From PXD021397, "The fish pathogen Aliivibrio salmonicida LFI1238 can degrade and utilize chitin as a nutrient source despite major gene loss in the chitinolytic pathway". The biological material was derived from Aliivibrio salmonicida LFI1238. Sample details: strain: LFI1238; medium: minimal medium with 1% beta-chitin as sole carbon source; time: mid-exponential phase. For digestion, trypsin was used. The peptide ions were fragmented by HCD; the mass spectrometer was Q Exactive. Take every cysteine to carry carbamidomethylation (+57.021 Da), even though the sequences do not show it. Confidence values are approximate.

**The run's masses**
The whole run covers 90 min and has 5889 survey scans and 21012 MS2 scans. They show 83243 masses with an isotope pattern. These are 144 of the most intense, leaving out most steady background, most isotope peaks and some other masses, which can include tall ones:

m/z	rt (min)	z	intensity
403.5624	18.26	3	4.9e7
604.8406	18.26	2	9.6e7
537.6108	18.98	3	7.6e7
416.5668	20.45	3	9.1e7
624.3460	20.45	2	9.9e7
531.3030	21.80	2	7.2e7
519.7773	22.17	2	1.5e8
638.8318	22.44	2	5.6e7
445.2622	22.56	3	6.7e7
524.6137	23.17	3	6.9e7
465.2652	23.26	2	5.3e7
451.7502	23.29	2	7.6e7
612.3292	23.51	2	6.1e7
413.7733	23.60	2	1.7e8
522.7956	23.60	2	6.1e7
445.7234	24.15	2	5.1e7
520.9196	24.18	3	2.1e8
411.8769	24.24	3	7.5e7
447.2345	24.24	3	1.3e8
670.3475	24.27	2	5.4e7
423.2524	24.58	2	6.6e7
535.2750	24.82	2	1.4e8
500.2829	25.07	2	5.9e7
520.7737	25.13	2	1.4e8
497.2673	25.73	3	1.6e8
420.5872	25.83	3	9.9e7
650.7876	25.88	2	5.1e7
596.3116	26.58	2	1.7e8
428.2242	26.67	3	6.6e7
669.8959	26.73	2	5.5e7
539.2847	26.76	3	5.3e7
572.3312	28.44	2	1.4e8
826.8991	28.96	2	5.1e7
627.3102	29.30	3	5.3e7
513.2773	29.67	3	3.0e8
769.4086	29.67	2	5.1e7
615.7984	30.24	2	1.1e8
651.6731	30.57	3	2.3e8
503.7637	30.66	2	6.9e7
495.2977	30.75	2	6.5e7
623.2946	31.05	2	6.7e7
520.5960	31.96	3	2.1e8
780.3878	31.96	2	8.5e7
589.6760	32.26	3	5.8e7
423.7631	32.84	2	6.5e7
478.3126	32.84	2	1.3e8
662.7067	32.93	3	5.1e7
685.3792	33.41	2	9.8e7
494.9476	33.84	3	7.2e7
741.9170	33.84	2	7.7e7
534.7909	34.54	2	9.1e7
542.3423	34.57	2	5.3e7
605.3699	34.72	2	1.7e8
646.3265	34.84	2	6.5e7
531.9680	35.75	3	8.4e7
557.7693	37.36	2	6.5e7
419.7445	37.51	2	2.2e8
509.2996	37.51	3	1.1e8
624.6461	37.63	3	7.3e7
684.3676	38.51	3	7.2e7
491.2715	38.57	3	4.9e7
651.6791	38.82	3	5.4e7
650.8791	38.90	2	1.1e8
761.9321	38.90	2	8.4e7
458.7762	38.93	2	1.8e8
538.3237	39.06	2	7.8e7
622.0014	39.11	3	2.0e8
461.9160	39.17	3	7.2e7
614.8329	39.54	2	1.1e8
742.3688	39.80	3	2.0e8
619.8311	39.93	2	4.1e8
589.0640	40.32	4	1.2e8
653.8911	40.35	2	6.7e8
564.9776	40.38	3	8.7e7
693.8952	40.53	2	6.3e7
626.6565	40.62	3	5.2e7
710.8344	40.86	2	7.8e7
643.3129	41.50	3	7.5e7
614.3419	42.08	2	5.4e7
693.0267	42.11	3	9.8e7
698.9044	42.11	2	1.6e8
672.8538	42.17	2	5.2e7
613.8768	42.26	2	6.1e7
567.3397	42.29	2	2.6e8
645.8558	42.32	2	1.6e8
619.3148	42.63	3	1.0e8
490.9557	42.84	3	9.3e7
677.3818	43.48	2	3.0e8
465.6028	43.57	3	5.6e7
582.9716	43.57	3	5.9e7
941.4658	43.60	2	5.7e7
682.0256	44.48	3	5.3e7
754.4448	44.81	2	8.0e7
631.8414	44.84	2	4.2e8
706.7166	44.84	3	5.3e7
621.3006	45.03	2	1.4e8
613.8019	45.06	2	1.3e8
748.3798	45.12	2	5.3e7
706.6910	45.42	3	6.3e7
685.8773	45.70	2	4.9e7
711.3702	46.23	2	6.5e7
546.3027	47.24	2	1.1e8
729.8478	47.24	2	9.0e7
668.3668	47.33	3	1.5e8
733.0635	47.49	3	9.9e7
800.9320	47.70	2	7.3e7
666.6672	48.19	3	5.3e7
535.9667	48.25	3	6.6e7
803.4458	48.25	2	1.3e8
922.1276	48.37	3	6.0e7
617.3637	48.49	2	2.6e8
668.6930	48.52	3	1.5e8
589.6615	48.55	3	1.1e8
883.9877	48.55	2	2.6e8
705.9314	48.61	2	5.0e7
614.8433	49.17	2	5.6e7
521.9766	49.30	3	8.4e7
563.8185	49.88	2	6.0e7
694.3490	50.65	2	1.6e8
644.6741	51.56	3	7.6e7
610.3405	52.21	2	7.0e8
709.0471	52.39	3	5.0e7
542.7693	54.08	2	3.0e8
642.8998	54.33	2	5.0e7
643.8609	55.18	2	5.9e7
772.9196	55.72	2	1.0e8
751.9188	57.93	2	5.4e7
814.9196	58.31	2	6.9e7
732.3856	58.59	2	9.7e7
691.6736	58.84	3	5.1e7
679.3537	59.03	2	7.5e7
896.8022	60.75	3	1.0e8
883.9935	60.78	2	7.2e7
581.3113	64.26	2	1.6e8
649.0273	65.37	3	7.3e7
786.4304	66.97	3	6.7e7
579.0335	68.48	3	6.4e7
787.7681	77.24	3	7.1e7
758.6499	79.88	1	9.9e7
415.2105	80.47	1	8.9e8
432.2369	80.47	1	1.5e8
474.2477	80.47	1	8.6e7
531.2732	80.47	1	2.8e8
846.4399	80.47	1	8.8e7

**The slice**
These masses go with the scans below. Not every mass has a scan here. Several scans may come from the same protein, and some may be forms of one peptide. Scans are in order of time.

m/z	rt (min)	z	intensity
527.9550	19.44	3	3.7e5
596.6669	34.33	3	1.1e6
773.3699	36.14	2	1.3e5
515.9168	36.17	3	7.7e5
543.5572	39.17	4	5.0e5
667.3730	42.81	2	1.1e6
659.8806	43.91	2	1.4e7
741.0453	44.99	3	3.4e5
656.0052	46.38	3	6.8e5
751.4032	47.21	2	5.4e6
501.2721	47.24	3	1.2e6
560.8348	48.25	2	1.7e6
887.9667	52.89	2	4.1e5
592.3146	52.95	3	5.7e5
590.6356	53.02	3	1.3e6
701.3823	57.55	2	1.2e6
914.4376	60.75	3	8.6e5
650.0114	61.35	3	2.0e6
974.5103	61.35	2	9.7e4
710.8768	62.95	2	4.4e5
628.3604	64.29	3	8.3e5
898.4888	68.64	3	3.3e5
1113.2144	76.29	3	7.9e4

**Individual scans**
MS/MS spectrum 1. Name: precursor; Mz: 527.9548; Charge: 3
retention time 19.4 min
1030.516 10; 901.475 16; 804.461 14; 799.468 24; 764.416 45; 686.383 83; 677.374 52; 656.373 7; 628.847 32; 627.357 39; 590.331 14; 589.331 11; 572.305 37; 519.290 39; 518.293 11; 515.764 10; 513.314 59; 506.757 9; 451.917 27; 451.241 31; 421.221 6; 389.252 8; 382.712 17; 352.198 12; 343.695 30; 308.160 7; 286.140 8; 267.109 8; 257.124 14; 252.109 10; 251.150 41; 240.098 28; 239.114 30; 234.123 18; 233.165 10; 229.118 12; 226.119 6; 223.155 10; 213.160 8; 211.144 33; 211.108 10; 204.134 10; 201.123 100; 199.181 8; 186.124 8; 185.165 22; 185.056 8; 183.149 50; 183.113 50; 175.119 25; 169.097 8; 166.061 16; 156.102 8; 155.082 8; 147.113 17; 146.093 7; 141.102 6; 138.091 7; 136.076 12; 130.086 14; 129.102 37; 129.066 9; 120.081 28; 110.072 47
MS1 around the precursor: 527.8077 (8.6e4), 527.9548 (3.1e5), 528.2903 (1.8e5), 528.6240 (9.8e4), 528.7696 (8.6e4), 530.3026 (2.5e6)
Leading candidate: EVPLLEHHNPQIR (confidence 99%)
From: Flagellar protein FliL (VSAL_I2897, B6ENU4)
Ion assignments: 175.119 (y1), 513.314 (y4), 627.357 (y5), 764.416 (y6), 382.712 (y6^2), 901.475 (y7), 451.241 (y7^2), 1030.516 (y8), 515.764 (y8^2), 572.305 (y9^2), 628.847 (y10^2), 677.374 (y11^2), 451.917 (y11^3), 229.118 (b2), 506.757 (y8-H2O^2), 211.108 (b2-H2O), 308.160 (b3-H2O), 201.123 (a2), 590.331 (int PLLEH), 110.072 (immonium H)

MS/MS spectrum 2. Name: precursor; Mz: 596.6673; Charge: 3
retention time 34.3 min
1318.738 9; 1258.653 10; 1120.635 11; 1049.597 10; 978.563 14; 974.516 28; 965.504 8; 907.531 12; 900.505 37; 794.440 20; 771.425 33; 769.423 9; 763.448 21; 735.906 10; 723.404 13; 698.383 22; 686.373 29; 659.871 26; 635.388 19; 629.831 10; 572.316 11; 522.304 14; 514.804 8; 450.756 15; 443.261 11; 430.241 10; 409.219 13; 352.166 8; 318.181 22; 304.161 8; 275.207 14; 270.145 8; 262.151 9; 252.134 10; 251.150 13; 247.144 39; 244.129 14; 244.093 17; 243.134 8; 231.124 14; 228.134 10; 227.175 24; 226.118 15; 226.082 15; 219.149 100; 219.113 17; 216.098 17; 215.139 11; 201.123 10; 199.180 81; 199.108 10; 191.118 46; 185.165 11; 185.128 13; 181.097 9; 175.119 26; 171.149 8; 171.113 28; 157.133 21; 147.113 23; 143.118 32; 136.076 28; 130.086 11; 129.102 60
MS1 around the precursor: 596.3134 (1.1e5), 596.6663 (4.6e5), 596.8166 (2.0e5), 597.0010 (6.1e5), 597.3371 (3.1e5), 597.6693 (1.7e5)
Leading candidate: FVAVLDDKHQLLFSR (confidence 99%)
From: Uncharacterized protein (VSAL_II0226, B6EQK5)
Ion assignments: 175.119 (y1), 262.151 (y2), 409.219 (y3), 522.304 (y4), 635.388 (y5), 763.448 (y6), 900.505 (y7), 450.756 (y7^2), 514.804 (y8^2), 572.316 (y9^2), 1258.653 (y10), 629.831 (y10^2), 686.373 (y11^2), 735.906 (y12^2), 771.425 (y13^2), 247.144 (b2), 318.181 (b3), 219.149 (a2)

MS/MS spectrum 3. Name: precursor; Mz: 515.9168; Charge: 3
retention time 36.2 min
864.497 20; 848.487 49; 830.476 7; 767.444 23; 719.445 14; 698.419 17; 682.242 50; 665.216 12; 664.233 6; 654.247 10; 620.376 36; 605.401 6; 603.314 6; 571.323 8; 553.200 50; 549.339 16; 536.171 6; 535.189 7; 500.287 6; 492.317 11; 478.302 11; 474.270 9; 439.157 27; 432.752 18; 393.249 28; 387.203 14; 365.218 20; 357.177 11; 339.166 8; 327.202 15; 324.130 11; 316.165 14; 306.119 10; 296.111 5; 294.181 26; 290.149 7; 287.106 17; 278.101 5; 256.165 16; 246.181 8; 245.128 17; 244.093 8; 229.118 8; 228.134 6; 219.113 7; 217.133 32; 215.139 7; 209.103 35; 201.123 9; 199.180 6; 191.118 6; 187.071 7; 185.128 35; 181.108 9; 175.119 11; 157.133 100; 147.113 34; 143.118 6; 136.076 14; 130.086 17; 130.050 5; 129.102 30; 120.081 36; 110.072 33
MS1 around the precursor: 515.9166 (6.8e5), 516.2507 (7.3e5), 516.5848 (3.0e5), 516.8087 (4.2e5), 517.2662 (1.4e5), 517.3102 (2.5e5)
Leading candidate: HADDNEPFAALAFK (confidence 99%)
From: Elongation factor G (fusA, B6EPR7)
Ion assignments: 147.113 (y1), 294.181 (y2), 365.218 (y3), 478.302 (y4), 549.339 (y5), 620.376 (y6), 767.444 (y7), 864.497 (y8), 432.752 (y8^2), 209.103 (b2), 324.130 (b3), 439.157 (b4), 553.200 (b5), 682.242 (b6), 129.102 (y1-H2O), 130.086 (y1-NH3), 306.119 (b3-H2O), 535.189 (b5-H2O), 536.171 (b5-NH3), 664.233 (b6-H2O), 665.216 (b6-NH3), 181.108 (a2), 654.247 (a6), 187.071 (int AD), 191.118 (int FA-CO), 217.133 (int PF-CO), 219.113 (int FA), 244.093 (int NE), 245.128 (int PF), 256.165 (int AAL), 290.149 (int FAA), 316.165 (int PFA), 327.202 (int AALA), 387.203 (int PFAA), 500.287 (int PFAAL), 571.323 (int PFAALA), 110.072 (immonium H), 120.081 (immonium F)
Another precursor seems to contribute: AIENLVFVK, charge 2, m/z 516.81; its peaks: 185.128 (b2), 246.181 (y2), 393.249 (y3), 492.317 (y4), 605.401 (y5), 719.445 (y6), 848.487 (y7)

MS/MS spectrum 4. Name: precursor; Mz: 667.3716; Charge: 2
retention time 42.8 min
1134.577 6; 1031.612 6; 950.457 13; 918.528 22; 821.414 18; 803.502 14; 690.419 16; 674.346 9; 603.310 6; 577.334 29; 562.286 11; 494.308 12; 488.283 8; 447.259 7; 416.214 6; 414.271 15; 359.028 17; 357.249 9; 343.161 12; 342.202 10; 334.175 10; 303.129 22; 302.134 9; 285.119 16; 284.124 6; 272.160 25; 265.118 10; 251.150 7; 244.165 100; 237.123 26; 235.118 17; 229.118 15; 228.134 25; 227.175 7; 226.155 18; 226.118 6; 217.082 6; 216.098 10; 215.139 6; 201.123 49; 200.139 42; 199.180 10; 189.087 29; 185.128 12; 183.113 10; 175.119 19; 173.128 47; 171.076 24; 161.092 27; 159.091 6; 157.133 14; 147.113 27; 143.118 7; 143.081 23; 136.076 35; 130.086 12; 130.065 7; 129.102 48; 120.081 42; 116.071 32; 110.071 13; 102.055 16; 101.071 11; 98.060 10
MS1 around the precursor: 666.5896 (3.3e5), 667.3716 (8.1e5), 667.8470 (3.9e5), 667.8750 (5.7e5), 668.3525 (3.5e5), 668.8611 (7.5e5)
Leading candidate: STNLDLIYGLPK (confidence 99%)
From: Coproporphyrinogen-III oxidase (hemN, B6EPL4)
Ion assignments: 147.113 (y1), 244.165 (y2), 357.249 (y3), 414.271 (y4), 577.334 (y5), 690.419 (y6), 803.502 (y7), 918.528 (y8), 1031.612 (y9), 189.087 (b2), 303.129 (b3), 416.214 (b4), 129.102 (y1-H2O), 130.086 (y1-NH3), 226.155 (y2-H2O), 171.076 (b2-H2O), 285.119 (b3-H2O), 161.092 (a2), 334.175 (int IYG), 342.202 (int LDL), 343.161 (int NLD), 447.259 (int LIYG), 136.076 (immonium Y)
Another precursor seems to contribute: SIALEFADEAIR, charge 2, m/z 667.85; its peaks: 175.119 (y1), 201.123 (b2), 272.160 (b3), 488.283 (y4), 603.310 (y5), 674.346 (y6), 821.414 (y7), 950.457 (y8), 1134.577 (y10)

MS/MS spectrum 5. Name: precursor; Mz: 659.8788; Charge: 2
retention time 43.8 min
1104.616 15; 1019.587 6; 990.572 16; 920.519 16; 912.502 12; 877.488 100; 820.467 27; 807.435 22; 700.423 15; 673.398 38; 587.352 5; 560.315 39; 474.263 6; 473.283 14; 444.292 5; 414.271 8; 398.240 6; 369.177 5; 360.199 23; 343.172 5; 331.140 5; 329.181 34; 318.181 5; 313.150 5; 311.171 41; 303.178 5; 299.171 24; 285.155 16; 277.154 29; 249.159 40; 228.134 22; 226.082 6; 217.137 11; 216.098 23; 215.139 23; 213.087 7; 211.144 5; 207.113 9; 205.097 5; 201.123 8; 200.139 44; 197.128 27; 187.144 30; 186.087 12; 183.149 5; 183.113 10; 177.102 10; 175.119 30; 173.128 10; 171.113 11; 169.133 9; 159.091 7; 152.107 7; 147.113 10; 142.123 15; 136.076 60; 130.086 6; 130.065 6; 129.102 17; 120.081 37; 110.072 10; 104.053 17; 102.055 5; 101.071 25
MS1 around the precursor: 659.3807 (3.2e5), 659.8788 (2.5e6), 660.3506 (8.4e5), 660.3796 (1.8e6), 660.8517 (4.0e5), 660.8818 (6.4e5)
Leading candidate: LTNLGFLSIGQR (confidence 99%)
From: Riboflavin synthase (ribE, B6EKI2)
Ion assignments: 175.119 (y1), 303.178 (y2), 360.199 (y3), 473.283 (y4), 560.315 (y5), 673.398 (y6), 820.467 (y7), 877.488 (y8), 990.572 (y9), 1104.616 (y10), 215.139 (b2), 329.181 (b3), 343.172 (y3-NH3), 197.128 (b2-H2O), 311.171 (b3-H2O), 187.144 (a2), 173.128 (int LS-CO), 177.102 (int GF-CO), 183.113 (int LS-H2O), 186.087 (int GQ), 200.139 (int NL-CO), 201.123 (int LS), 205.097 (int GF), 216.098 (int TN), 228.134 (int NL), 285.155 (int NLG), 318.181 (int LGF), 101.071 (immonium Q), 120.081 (immonium F)
Another precursor seems to contribute: IGQVLGYLGLER, charge 2, m/z 659.38; its peaks: 171.113 (b2), 299.171 (b3), 398.240 (b4), 474.263 (y4), 587.352 (y5), 807.435 (y7), 920.519 (y8), 1019.587 (y9)

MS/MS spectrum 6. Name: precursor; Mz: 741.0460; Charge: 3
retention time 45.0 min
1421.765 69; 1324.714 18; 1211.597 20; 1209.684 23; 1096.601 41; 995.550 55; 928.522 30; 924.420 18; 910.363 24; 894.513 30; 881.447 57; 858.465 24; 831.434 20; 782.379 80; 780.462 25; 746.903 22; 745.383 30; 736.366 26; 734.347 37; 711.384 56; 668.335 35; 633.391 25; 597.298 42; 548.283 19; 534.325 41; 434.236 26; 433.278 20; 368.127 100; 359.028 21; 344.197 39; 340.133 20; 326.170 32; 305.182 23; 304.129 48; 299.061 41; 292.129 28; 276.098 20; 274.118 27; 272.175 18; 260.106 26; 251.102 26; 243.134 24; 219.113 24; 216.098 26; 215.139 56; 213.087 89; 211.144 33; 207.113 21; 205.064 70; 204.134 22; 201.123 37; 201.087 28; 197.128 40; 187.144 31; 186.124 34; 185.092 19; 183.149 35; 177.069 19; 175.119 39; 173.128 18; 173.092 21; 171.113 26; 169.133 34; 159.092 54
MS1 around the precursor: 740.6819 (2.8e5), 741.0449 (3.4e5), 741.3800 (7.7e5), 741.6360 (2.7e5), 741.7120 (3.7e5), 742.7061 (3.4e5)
Leading candidate: M[Oxidation]GYFTLAPDLTTNFVTTGKK (confidence 98%)
From: Flagellar protein FliL (VSAL_I2897, B6ENU4)
Ion assignments: 433.278 (y4), 534.325 (y5), 633.391 (y6), 780.462 (y7), 894.513 (y8), 995.550 (y9), 1096.601 (y10), 1209.684 (y11), 1324.714 (y12), 1421.765 (y13), 711.384 (y13^2), 746.903 (y14^2), 205.064 (b2), 368.127 (b3), 304.129 (b3-CH4SO), 736.366 (b7-CH4SO), 177.069 (a2), 340.133 (a3), 326.170 (int PDL)

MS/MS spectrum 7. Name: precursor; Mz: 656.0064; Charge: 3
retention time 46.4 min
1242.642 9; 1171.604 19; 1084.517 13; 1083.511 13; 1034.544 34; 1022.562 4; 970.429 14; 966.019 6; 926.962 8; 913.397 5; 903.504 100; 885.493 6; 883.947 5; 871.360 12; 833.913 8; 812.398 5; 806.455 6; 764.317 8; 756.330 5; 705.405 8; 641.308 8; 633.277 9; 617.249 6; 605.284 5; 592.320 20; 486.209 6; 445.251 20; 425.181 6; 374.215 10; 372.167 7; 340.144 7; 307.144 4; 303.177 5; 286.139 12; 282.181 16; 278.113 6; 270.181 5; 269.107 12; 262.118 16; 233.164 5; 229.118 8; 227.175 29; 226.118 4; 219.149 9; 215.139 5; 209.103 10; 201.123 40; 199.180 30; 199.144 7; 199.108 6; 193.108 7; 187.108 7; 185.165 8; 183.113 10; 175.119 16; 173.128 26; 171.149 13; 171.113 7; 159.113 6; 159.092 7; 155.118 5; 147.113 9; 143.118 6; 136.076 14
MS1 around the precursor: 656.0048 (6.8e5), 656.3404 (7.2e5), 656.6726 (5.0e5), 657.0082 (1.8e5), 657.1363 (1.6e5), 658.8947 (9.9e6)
Leading candidate: LSVFNYAHMPTLFAAQR (confidence 99%)
From: Coproporphyrinogen-III oxidase (hemN, B6EPL4)
Ion assignments: 175.119 (y1), 303.177 (y2), 374.215 (y3), 445.251 (y4), 592.320 (y5), 705.405 (y6), 806.455 (y7), 903.504 (y8), 1034.544 (y9), 1171.604 (y10), 1242.642 (y11), 833.913 (y14^2), 926.962 (y16^2), 201.123 (b2), 885.493 (y8-H2O), 183.113 (b2-H2O), 282.181 (b3-H2O), 173.128 (a2), 159.113 (int SV-CO), 171.113 (int PT-CO), 187.108 (int SV), 199.108 (int PT), 209.103 (int AH), 215.139 (int TL), 262.118 (int FN), 269.107 (int HM), 278.113 (int NY), 340.144 (int AHM), 372.167 (int YAH), 425.181 (int FNY), 486.209 (int NYAH), 136.076 (immonium Y)

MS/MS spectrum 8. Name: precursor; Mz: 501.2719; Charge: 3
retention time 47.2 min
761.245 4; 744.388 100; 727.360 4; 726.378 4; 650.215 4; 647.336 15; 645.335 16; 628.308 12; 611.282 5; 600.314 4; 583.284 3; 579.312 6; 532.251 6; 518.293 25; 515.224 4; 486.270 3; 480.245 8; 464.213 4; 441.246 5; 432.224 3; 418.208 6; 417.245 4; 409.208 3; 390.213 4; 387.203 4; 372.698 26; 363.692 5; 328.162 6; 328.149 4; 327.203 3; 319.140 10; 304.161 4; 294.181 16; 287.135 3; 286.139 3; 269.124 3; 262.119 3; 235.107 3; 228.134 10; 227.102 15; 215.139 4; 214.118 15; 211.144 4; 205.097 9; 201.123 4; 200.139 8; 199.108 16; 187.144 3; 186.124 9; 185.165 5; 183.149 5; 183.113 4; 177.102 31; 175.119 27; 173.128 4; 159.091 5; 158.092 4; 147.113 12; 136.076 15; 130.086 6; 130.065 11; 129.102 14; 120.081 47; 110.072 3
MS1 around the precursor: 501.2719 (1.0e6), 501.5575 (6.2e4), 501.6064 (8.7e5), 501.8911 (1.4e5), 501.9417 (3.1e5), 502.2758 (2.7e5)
Leading candidate: GFNVNLIPETLER (confidence 99%)
From: Riboflavin synthase (ribE, B6EKI2)
Ion assignments: 175.119 (y1), 304.161 (y2), 417.245 (y3), 518.293 (y4), 647.336 (y5), 744.388 (y6), 372.698 (y6^2), 205.097 (b2), 319.140 (b3), 418.208 (b4), 532.251 (b5), 645.335 (b6), 158.092 (y1-NH3), 287.135 (y2-NH3), 726.378 (y6-H2O), 727.360 (y6-NH3), 363.692 (y6-H2O^2), 515.224 (b5-NH3), 628.308 (b6-NH3), 177.102 (a2), 390.213 (a4), 183.149 (int IP-CO), 186.124 (int NV-CO), 187.144 (int TL-CO), 199.108 (int PE-CO), 200.139 (int NL-CO), 211.144 (int IP), 214.118 (int NV), 215.139 (int TL), 227.102 (int PE), 228.134 (int NL), 262.119 (int FN), 327.203 (int VNL), 328.149 (int PET), 328.162 (int NVN), 441.246 (int NVNL), 120.081 (immonium F)

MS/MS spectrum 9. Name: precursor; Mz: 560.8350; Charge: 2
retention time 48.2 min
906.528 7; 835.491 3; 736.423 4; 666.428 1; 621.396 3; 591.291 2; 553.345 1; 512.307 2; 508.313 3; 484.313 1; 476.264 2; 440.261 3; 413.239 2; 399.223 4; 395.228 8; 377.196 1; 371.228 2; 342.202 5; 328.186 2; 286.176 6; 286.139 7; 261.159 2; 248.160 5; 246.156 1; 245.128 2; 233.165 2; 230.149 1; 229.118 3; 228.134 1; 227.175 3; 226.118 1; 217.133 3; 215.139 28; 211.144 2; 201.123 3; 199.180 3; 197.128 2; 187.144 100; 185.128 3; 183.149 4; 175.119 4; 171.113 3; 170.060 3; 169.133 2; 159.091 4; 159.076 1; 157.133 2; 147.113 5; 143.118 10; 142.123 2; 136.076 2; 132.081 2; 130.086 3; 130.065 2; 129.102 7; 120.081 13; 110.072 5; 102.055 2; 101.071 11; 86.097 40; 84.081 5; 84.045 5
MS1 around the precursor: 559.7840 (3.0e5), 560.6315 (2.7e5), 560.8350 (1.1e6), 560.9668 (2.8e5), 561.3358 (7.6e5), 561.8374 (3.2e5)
Leading candidate: TLAVDLLFTK (confidence 99%)
From: Flagellar protein FliL (VSAL_I2897, B6ENU4)
Ion assignments: 147.113 (y1), 248.160 (y2), 395.228 (y3), 508.313 (y4), 621.396 (y5), 736.423 (y6), 835.491 (y7), 906.528 (y8), 215.139 (b2), 286.176 (b3), 129.102 (y1-H2O), 130.086 (y1-NH3), 230.149 (y2-H2O), 197.128 (b2-H2O), 187.144 (a2), 143.118 (int AV-CO), 157.133 (int LA-CO), 171.113 (int AV), 185.128 (int LA), 199.180 (int LL-CO), 201.123 (int DL-CO), 227.175 (int LL), 229.118 (int DL), 233.165 (int LF-CO), 261.159 (int LF), 286.139 (int AVD), 328.186 (int VDL), 342.202 (int DLL), 399.223 (int LAVD), 84.081 (immonium K-NH3), 86.097 (immonium L/I), 120.081 (immonium F)

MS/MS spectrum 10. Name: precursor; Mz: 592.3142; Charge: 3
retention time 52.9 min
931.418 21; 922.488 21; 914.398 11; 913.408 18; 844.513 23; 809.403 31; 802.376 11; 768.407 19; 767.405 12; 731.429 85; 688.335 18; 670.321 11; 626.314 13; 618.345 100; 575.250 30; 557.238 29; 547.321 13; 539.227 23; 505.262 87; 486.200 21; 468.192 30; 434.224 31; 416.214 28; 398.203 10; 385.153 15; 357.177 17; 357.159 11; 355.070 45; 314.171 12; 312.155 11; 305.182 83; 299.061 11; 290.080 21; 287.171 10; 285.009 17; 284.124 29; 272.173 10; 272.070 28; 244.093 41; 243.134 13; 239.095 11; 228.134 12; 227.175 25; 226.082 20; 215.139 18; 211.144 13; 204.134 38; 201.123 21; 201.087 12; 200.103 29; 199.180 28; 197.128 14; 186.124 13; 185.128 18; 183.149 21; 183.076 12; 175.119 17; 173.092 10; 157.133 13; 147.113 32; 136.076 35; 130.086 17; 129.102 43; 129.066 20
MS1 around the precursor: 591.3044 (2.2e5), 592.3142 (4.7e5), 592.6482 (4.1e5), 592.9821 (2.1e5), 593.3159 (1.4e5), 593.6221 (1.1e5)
Leading candidate: ECLTAINELLLAETGK (confidence 99%)
From: Flagellar protein FliL (VSAL_I2897, B6ENU4)
Ion assignments: 147.113 (y1), 204.134 (y2), 305.182 (y3), 434.224 (y4), 505.262 (y5), 618.345 (y6), 731.429 (y7), 844.513 (y8), 290.080 (b2), 575.250 (b5), 688.335 (b6), 802.376 (b7), 931.418 (b8), 129.102 (y1-H2O), 130.086 (y1-NH3), 186.124 (y2-H2O), 287.171 (y3-H2O), 416.214 (y4-H2O), 272.070 (b2-H2O), 385.153 (b3-H2O), 486.200 (b4-H2O), 557.238 (b5-H2O), 670.321 (b6-H2O), 913.408 (b8-H2O), 914.398 (b8-NH3), 157.133 (int AI-CO), 173.092 (int TA), 183.076 (int AE-H2O), 185.128 (int AI), 197.128 (int LT-H2O), 199.180 (int LL-CO), 201.087 (int AE), 215.139 (int LT), 226.082 (int NE-H2O), 227.175 (int LL), 228.134 (int IN), 243.134 (int EL), 244.093 (int NE), 314.171 (int LAE), 357.177 (int INE)

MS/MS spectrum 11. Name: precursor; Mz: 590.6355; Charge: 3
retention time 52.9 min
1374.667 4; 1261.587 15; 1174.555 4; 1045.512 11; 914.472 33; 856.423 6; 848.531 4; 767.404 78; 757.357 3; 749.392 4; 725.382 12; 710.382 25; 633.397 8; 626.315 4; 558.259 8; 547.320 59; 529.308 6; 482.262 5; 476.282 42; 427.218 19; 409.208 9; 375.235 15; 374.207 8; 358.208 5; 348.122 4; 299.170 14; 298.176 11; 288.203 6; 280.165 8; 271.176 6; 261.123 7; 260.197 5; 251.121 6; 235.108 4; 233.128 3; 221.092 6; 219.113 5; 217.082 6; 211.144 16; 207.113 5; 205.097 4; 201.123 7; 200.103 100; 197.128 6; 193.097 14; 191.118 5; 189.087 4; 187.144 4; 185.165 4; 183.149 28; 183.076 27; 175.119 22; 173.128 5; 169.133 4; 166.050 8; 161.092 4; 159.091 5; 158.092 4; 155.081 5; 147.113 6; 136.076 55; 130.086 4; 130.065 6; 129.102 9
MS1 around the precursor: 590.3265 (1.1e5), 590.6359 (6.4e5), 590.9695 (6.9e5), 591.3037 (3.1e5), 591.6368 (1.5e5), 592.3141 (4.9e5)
Leading candidate: AQVPLSEMFGYATSLR (confidence 99%)
From: Elongation factor G (fusA, B6EPR7)
Ion assignments: 175.119 (y1), 288.203 (y2), 375.235 (y3), 476.282 (y4), 547.320 (y5), 710.382 (y6), 767.404 (y7), 914.472 (y8), 1045.512 (y9), 1174.555 (y10), 1261.587 (y11), 1374.667 (y12), 200.103 (b2), 299.170 (b3), 725.382 (b7), 856.423 (b8), 158.092 (y1-NH3), 358.208 (y3-NH3), 529.308 (y5-H2O), 749.392 (y7-H2O), 183.076 (b2-NH3), 271.176 (a3), 161.092 (int TS-CO), 169.133 (int VP-CO), 173.128 (int LS-CO), 183.149 (int PL-CO), 189.087 (int TS), 193.097 (int GY-CO), 197.128 (int VP), 201.123 (int LS), 205.097 (int FG), 207.113 (int YA-CO), 211.144 (int PL), 217.082 (int SE), 221.092 (int GY), 235.108 (int YA), 280.165 (int PLS-H2O), 298.176 (int PLS), 348.122 (int SEM), 427.218 (int PLSE), 558.259 (int PLSEM), 136.076 (immonium Y)

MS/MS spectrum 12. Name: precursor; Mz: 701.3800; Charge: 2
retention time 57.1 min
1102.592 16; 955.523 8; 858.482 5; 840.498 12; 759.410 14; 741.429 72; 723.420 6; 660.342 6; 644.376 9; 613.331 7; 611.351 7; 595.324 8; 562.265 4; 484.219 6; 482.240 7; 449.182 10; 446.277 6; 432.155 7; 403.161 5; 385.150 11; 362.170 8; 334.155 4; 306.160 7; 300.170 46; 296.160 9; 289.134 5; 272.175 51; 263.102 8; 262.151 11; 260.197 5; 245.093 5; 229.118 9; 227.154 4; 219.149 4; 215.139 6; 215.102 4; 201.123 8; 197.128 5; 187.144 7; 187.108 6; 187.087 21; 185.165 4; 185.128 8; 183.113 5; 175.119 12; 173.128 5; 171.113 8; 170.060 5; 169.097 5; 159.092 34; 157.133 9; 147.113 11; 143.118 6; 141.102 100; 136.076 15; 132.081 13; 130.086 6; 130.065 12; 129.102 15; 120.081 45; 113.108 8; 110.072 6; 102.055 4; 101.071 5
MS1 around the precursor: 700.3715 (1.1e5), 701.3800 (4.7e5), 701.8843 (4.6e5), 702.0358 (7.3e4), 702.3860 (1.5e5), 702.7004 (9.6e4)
Leading candidate: IWFDVPPTWLK (confidence 99%)
From: Riboflavin synthase (ribE, B6EKI2)
Ion assignments: 147.113 (y1), 260.197 (y2), 446.277 (y3), 644.376 (y5), 741.429 (y6), 840.498 (y7), 955.523 (y8), 1102.592 (y9), 300.170 (b2), 562.265 (b4), 129.102 (y1-H2O), 130.086 (y1-NH3), 723.420 (y6-H2O), 272.175 (a2), 187.108 (int DV-CO), 197.128 (int VP), 215.102 (int DV), 263.102 (int FD), 296.160 (int PPT), 306.160 (int WF-CO), 334.155 (int WF), 362.170 (int FDV), 449.182 (int WFD), 482.240 (int PPTW), 595.324 (int PPTWL), 120.081 (immonium F), 159.092 (immonium W)

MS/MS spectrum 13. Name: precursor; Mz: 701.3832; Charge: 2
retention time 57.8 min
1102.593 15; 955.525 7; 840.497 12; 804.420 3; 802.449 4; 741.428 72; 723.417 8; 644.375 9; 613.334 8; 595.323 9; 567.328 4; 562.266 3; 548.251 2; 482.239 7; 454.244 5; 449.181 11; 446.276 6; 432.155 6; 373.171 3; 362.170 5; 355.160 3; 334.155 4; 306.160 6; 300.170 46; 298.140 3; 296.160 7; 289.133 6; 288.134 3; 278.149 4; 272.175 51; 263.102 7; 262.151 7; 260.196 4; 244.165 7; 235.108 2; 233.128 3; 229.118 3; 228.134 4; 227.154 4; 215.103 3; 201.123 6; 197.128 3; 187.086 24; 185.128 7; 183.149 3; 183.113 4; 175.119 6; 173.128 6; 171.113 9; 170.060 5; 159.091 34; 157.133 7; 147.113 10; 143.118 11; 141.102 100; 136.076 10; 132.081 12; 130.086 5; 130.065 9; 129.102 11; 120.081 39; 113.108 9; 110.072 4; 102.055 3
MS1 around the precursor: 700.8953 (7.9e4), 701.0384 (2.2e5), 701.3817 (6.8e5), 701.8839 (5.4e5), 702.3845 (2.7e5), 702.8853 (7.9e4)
Same precursor as scan 12. Recurring here: scan 12's y1, y2, y3, y5, y6, y7, y8 and y9.
Leading candidate: IWFDVPPTWLK (confidence 99%)
From: Riboflavin synthase (ribE, B6EKI2)
Ion assignments: 147.113 (y1), 260.196 (y2), 446.276 (y3), 644.375 (y5), 741.428 (y6), 840.497 (y7), 955.525 (y8), 1102.593 (y9), 300.170 (b2), 562.266 (b4), 129.102 (y1-H2O), 130.086 (y1-NH3), 723.417 (y6-H2O), 272.175 (a2), 197.128 (int VP), 215.103 (int DV), 235.108 (int FD-CO), 263.102 (int FD), 278.149 (int PPT-H2O), 288.134 (int TW), 296.160 (int PPT), 306.160 (int WF-CO), 334.155 (int WF), 362.170 (int FDV), 449.181 (int WFD), 482.239 (int PPTW), 548.251 (int WFDV), 595.323 (int PPTWL), 120.081 (immonium F), 159.091 (immonium W)

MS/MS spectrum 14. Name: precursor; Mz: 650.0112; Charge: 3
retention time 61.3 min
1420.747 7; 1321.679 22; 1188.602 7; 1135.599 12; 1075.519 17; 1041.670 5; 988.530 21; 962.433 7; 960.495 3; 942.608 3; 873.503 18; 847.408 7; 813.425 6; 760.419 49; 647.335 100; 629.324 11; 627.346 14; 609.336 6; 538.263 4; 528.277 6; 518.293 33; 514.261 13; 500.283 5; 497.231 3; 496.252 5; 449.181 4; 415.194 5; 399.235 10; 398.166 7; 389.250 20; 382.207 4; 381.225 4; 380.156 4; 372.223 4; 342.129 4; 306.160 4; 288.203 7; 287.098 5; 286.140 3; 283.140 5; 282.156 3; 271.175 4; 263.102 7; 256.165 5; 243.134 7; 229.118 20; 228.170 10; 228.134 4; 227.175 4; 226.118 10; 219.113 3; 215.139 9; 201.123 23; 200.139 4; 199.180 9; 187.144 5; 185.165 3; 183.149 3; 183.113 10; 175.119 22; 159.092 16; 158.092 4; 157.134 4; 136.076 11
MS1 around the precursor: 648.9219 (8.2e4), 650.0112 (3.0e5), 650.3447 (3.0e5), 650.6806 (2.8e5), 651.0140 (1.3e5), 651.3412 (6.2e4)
Leading candidate: IDGNKVWFDLIEETLR (confidence 99%)
From: Riboflavin synthase (ribE, B6EKI2)
Ion assignments: 175.119 (y1), 288.203 (y2), 389.250 (y3), 518.293 (y4), 647.335 (y5), 760.419 (y6), 873.503 (y7), 988.530 (y8), 1135.599 (y9), 1321.679 (y10), 1420.747 (y11), 229.118 (b2), 286.140 (b3), 528.277 (b5), 627.346 (b6), 813.425 (b7), 960.495 (b8), 1075.519 (b9), 538.263 (b9^2), 1188.602 (b10), 158.092 (y1-NH3), 271.175 (y2-NH3), 372.223 (y3-NH3), 500.283 (y4-H2O), 629.324 (y5-H2O), 609.336 (b6-H2O), 201.123 (a2), 187.144 (int TL-CO), 199.180 (int LI-CO), 215.139 (int TL), 227.175 (int LI), 228.170 (int KV), 243.134 (int IE), 263.102 (int FD), 287.098 (int DGN), 399.235 (int GNKV), 415.194 (int DGNK), 449.181 (int WFD), 159.092 (immonium W)

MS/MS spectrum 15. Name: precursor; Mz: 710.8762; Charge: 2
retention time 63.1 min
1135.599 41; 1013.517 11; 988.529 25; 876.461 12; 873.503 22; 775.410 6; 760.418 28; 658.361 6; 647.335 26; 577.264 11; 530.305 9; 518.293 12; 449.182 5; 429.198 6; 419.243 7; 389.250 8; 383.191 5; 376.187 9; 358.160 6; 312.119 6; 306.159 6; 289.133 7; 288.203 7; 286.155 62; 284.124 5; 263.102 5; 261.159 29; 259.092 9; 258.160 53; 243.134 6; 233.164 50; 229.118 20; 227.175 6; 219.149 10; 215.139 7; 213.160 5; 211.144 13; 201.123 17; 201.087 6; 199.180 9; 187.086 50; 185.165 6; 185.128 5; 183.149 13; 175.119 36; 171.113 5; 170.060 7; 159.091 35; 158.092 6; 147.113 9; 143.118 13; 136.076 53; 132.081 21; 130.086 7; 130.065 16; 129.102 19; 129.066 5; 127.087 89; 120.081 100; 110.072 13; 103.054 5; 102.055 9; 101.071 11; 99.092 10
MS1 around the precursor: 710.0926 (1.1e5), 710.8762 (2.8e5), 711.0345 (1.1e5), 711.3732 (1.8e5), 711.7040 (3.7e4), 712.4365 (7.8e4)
Relative to scan 14, this peptide measures about 527.27 Da lighter. Shared peaks include scan 14's y2, y3, y4, y5, y6, y7, y8 and y9. Shifted by that mass: that scan's b7 to 286.155 (b2 here).
Leading candidate: VWFDLIEETLR (confidence 98%)
From: Riboflavin synthase (ribE, B6EKI2)
Ion assignments: 175.119 (y1), 288.203 (y2), 389.250 (y3), 518.293 (y4), 647.335 (y5), 760.418 (y6), 873.503 (y7), 988.529 (y8), 1135.599 (y9), 286.155 (b2), 158.092 (y1-NH3), 258.160 (a2), 199.180 (int LI-CO), 201.123 (int DL-CO), 215.139 (int TL), 227.175 (int LI), 229.118 (int DL), 243.134 (int IE), 259.092 (int EE), 263.102 (int FD), 376.187 (int FDL), 449.182 (int WFD), 102.055 (immonium E), 120.081 (immonium F), 159.091 (immonium W)

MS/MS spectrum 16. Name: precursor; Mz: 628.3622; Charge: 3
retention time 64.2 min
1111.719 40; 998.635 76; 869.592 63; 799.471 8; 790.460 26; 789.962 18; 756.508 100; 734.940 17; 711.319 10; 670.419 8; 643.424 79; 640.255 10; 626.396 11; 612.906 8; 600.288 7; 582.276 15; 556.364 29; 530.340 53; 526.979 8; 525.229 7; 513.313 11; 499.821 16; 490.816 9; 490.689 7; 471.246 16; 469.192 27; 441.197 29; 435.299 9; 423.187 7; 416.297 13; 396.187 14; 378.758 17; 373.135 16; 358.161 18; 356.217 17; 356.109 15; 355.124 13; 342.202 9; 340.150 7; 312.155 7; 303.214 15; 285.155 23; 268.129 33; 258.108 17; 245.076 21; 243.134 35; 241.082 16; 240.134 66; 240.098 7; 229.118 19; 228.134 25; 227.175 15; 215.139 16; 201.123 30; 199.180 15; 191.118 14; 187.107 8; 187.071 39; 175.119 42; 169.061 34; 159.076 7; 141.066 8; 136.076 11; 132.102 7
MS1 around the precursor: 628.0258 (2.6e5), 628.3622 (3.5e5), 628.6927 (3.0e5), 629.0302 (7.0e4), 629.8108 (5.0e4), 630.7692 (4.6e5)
Leading candidate: no reliable match

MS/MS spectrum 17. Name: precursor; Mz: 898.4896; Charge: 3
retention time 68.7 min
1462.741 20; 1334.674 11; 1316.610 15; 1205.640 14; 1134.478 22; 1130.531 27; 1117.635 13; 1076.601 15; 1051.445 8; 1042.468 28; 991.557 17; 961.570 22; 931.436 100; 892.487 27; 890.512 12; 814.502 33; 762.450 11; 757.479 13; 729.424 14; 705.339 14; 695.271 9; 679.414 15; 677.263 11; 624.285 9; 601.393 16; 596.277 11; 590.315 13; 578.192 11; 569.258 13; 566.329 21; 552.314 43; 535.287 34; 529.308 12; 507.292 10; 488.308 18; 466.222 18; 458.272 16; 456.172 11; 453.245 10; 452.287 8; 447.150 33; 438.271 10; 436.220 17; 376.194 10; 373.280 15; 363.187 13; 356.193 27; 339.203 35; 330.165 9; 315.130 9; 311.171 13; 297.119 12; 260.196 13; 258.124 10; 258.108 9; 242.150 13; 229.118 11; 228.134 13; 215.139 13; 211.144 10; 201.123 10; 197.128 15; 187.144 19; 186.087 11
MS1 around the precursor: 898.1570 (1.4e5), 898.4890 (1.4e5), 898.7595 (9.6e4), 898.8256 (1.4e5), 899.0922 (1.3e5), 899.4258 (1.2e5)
Leading candidate: LGANPVPIQLNIGAEEDFGGVIDLIK with an M+1 precursor (confidence 99%)
From: Elongation factor G (fusA, B6EPR7)
Ion assignments: 260.196 (y2), 373.280 (y3), 187.144 (y3^2), 488.308 (y4), 601.393 (y5), 757.479 (y7), 814.502 (y8), 961.570 (y9), 1076.601 (y10), 1205.640 (y11), 1334.674 (y12), 1462.741 (y14), 242.150 (b3), 356.193 (b4), 453.245 (b5), 552.314 (b6), 762.450 (b8), 890.512 (b9), 1117.635 (b11), 436.220 (b5-NH3), 535.287 (b6-NH3), 892.487 (precursor-NH3^3), 258.108 (int GAE), 311.171 (int NPV), 339.203 (int PIQ), 438.271 (int VPIQ), 452.287 (int PIQL), 566.329 (int PIQLN), 679.414 (int PIQLNI)

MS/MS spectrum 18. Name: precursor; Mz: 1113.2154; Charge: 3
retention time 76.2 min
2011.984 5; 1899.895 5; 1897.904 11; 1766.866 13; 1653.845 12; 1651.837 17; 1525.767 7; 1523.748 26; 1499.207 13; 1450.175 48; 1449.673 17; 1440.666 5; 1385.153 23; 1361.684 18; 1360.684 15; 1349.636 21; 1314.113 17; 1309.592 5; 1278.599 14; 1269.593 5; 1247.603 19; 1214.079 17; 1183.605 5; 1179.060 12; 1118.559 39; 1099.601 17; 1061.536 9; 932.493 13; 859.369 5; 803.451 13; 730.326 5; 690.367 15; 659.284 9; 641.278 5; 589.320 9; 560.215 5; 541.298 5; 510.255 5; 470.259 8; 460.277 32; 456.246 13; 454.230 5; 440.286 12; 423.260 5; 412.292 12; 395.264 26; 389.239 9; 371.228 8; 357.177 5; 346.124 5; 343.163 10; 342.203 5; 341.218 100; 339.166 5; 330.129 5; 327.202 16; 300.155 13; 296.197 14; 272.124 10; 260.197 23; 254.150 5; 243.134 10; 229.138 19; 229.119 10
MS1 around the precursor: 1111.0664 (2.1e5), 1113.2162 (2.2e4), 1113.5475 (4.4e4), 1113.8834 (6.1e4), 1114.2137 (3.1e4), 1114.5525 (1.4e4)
Leading candidate: LNLVEAAAEASEELMDKYLEGEELTEAEIK (confidence 99%)
From: Elongation factor G (fusA, B6EPR7)
Ion assignments: 260.197 (y2), 389.239 (y3), 460.277 (y4), 589.320 (y5), 690.367 (y6), 803.451 (y7), 932.493 (y8), 1061.536 (y9), 1118.559 (y10), 1247.603 (y11), 1360.684 (y12), 1523.748 (y13), 1651.837 (y14), 1766.866 (y15), 1897.904 (y16), 1214.079 (y21^2), 1278.599 (y22^2), 1314.113 (y23^2), 1349.636 (y24^2), 1385.153 (y25^2), 1449.673 (y26^2), 1499.207 (y27^2), 341.218 (b3), 440.286 (b4), 371.228 (y3-H2O), 1269.593 (y22-H2O^2), 1440.666 (y26-H2O^2), 423.260 (b4-NH3), 412.292 (a4), 229.119 (int VE), 243.134 (int EL), 272.124 (int EAA), 300.155 (int VEA), 327.202 (int NLV), 330.129 (int EAE), 342.203 (int LVE), 343.163 (int EAAA), 346.124 (int SEE), 456.246 (int NLVE), 1361.684 (y12 isotope), 1450.175 (y26^2 isotope)

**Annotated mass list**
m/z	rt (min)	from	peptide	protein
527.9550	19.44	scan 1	EVPLLEHHNPQIR	Flagellar protein FliL (B6ENU4)
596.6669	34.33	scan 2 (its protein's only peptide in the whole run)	FVAVLDDKHQLLFSR	Uncharacterized protein (B6EQK5) (rests on one peptide)
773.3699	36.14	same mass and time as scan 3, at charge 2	HADDNEPFAALAFK	fusA
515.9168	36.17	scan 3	HADDNEPFAALAFK	fusA
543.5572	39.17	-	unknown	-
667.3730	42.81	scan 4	STNLDLIYGLPK	hemN
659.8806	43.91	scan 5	LTNLGFLSIGQR	ribE
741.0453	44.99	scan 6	M[Oxidation]GYFTLAPDLTTNFVTTGKK	Flagellar protein FliL (B6ENU4)
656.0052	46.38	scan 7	LSVFNYAHMPTLFAAQR	hemN
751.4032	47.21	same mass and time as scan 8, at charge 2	GFNVNLIPETLER	ribE
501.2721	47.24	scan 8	GFNVNLIPETLER	ribE
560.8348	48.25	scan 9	TLAVDLLFTK	Flagellar protein FliL (B6ENU4)
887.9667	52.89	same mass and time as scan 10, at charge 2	ECLTAINELLLAETGK	Flagellar protein FliL (B6ENU4)
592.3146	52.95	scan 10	ECLTAINELLLAETGK	Flagellar protein FliL (B6ENU4)
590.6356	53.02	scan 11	AQVPLSEMFGYATSLR	fusA
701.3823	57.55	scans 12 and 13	IWFDVPPTWLK	ribE
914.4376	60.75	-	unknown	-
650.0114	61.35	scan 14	IDGNKVWFDLIEETLR	ribE
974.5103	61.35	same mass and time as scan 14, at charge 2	IDGNKVWFDLIEETLR	ribE
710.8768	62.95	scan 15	VWFDLIEETLR	ribE
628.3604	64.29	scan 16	unknown	-
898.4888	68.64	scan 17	LGANPVPIQLNIGAEEDFGGVIDLIK with an M+1 precursor	fusA
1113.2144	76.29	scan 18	LNLVEAAAEASEELMDKYLEGEELTEAEIK	fusA

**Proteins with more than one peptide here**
- Scans 1, 6, 9 and 10: 4 peptides of Flagellar protein FliL (VSAL_I2897, B6ENU4). These scans cover residues 32-51, 68-80 and 107-132 of its 136 residues.
- Scans 3, 11, 17 and 18: 4 peptides of Elongation factor G (fusA, B6EPR7). These scans cover residues 162-187, 220-249, 308-321 and 651-666 of its 695 residues.
- Scans 4 and 7: 2 peptides of Coproporphyrinogen-III oxidase (hemN, B6EPL4). These scans cover residues 205-216 and 237-253 of its 457 residues.
- Scans 5, 8, 12, 13, 14 and 15: 5 peptides of Riboflavin synthase (ribE, B6EKI2). These scans cover residues 54-81, 121-131 and 155-167 of its 203 residues.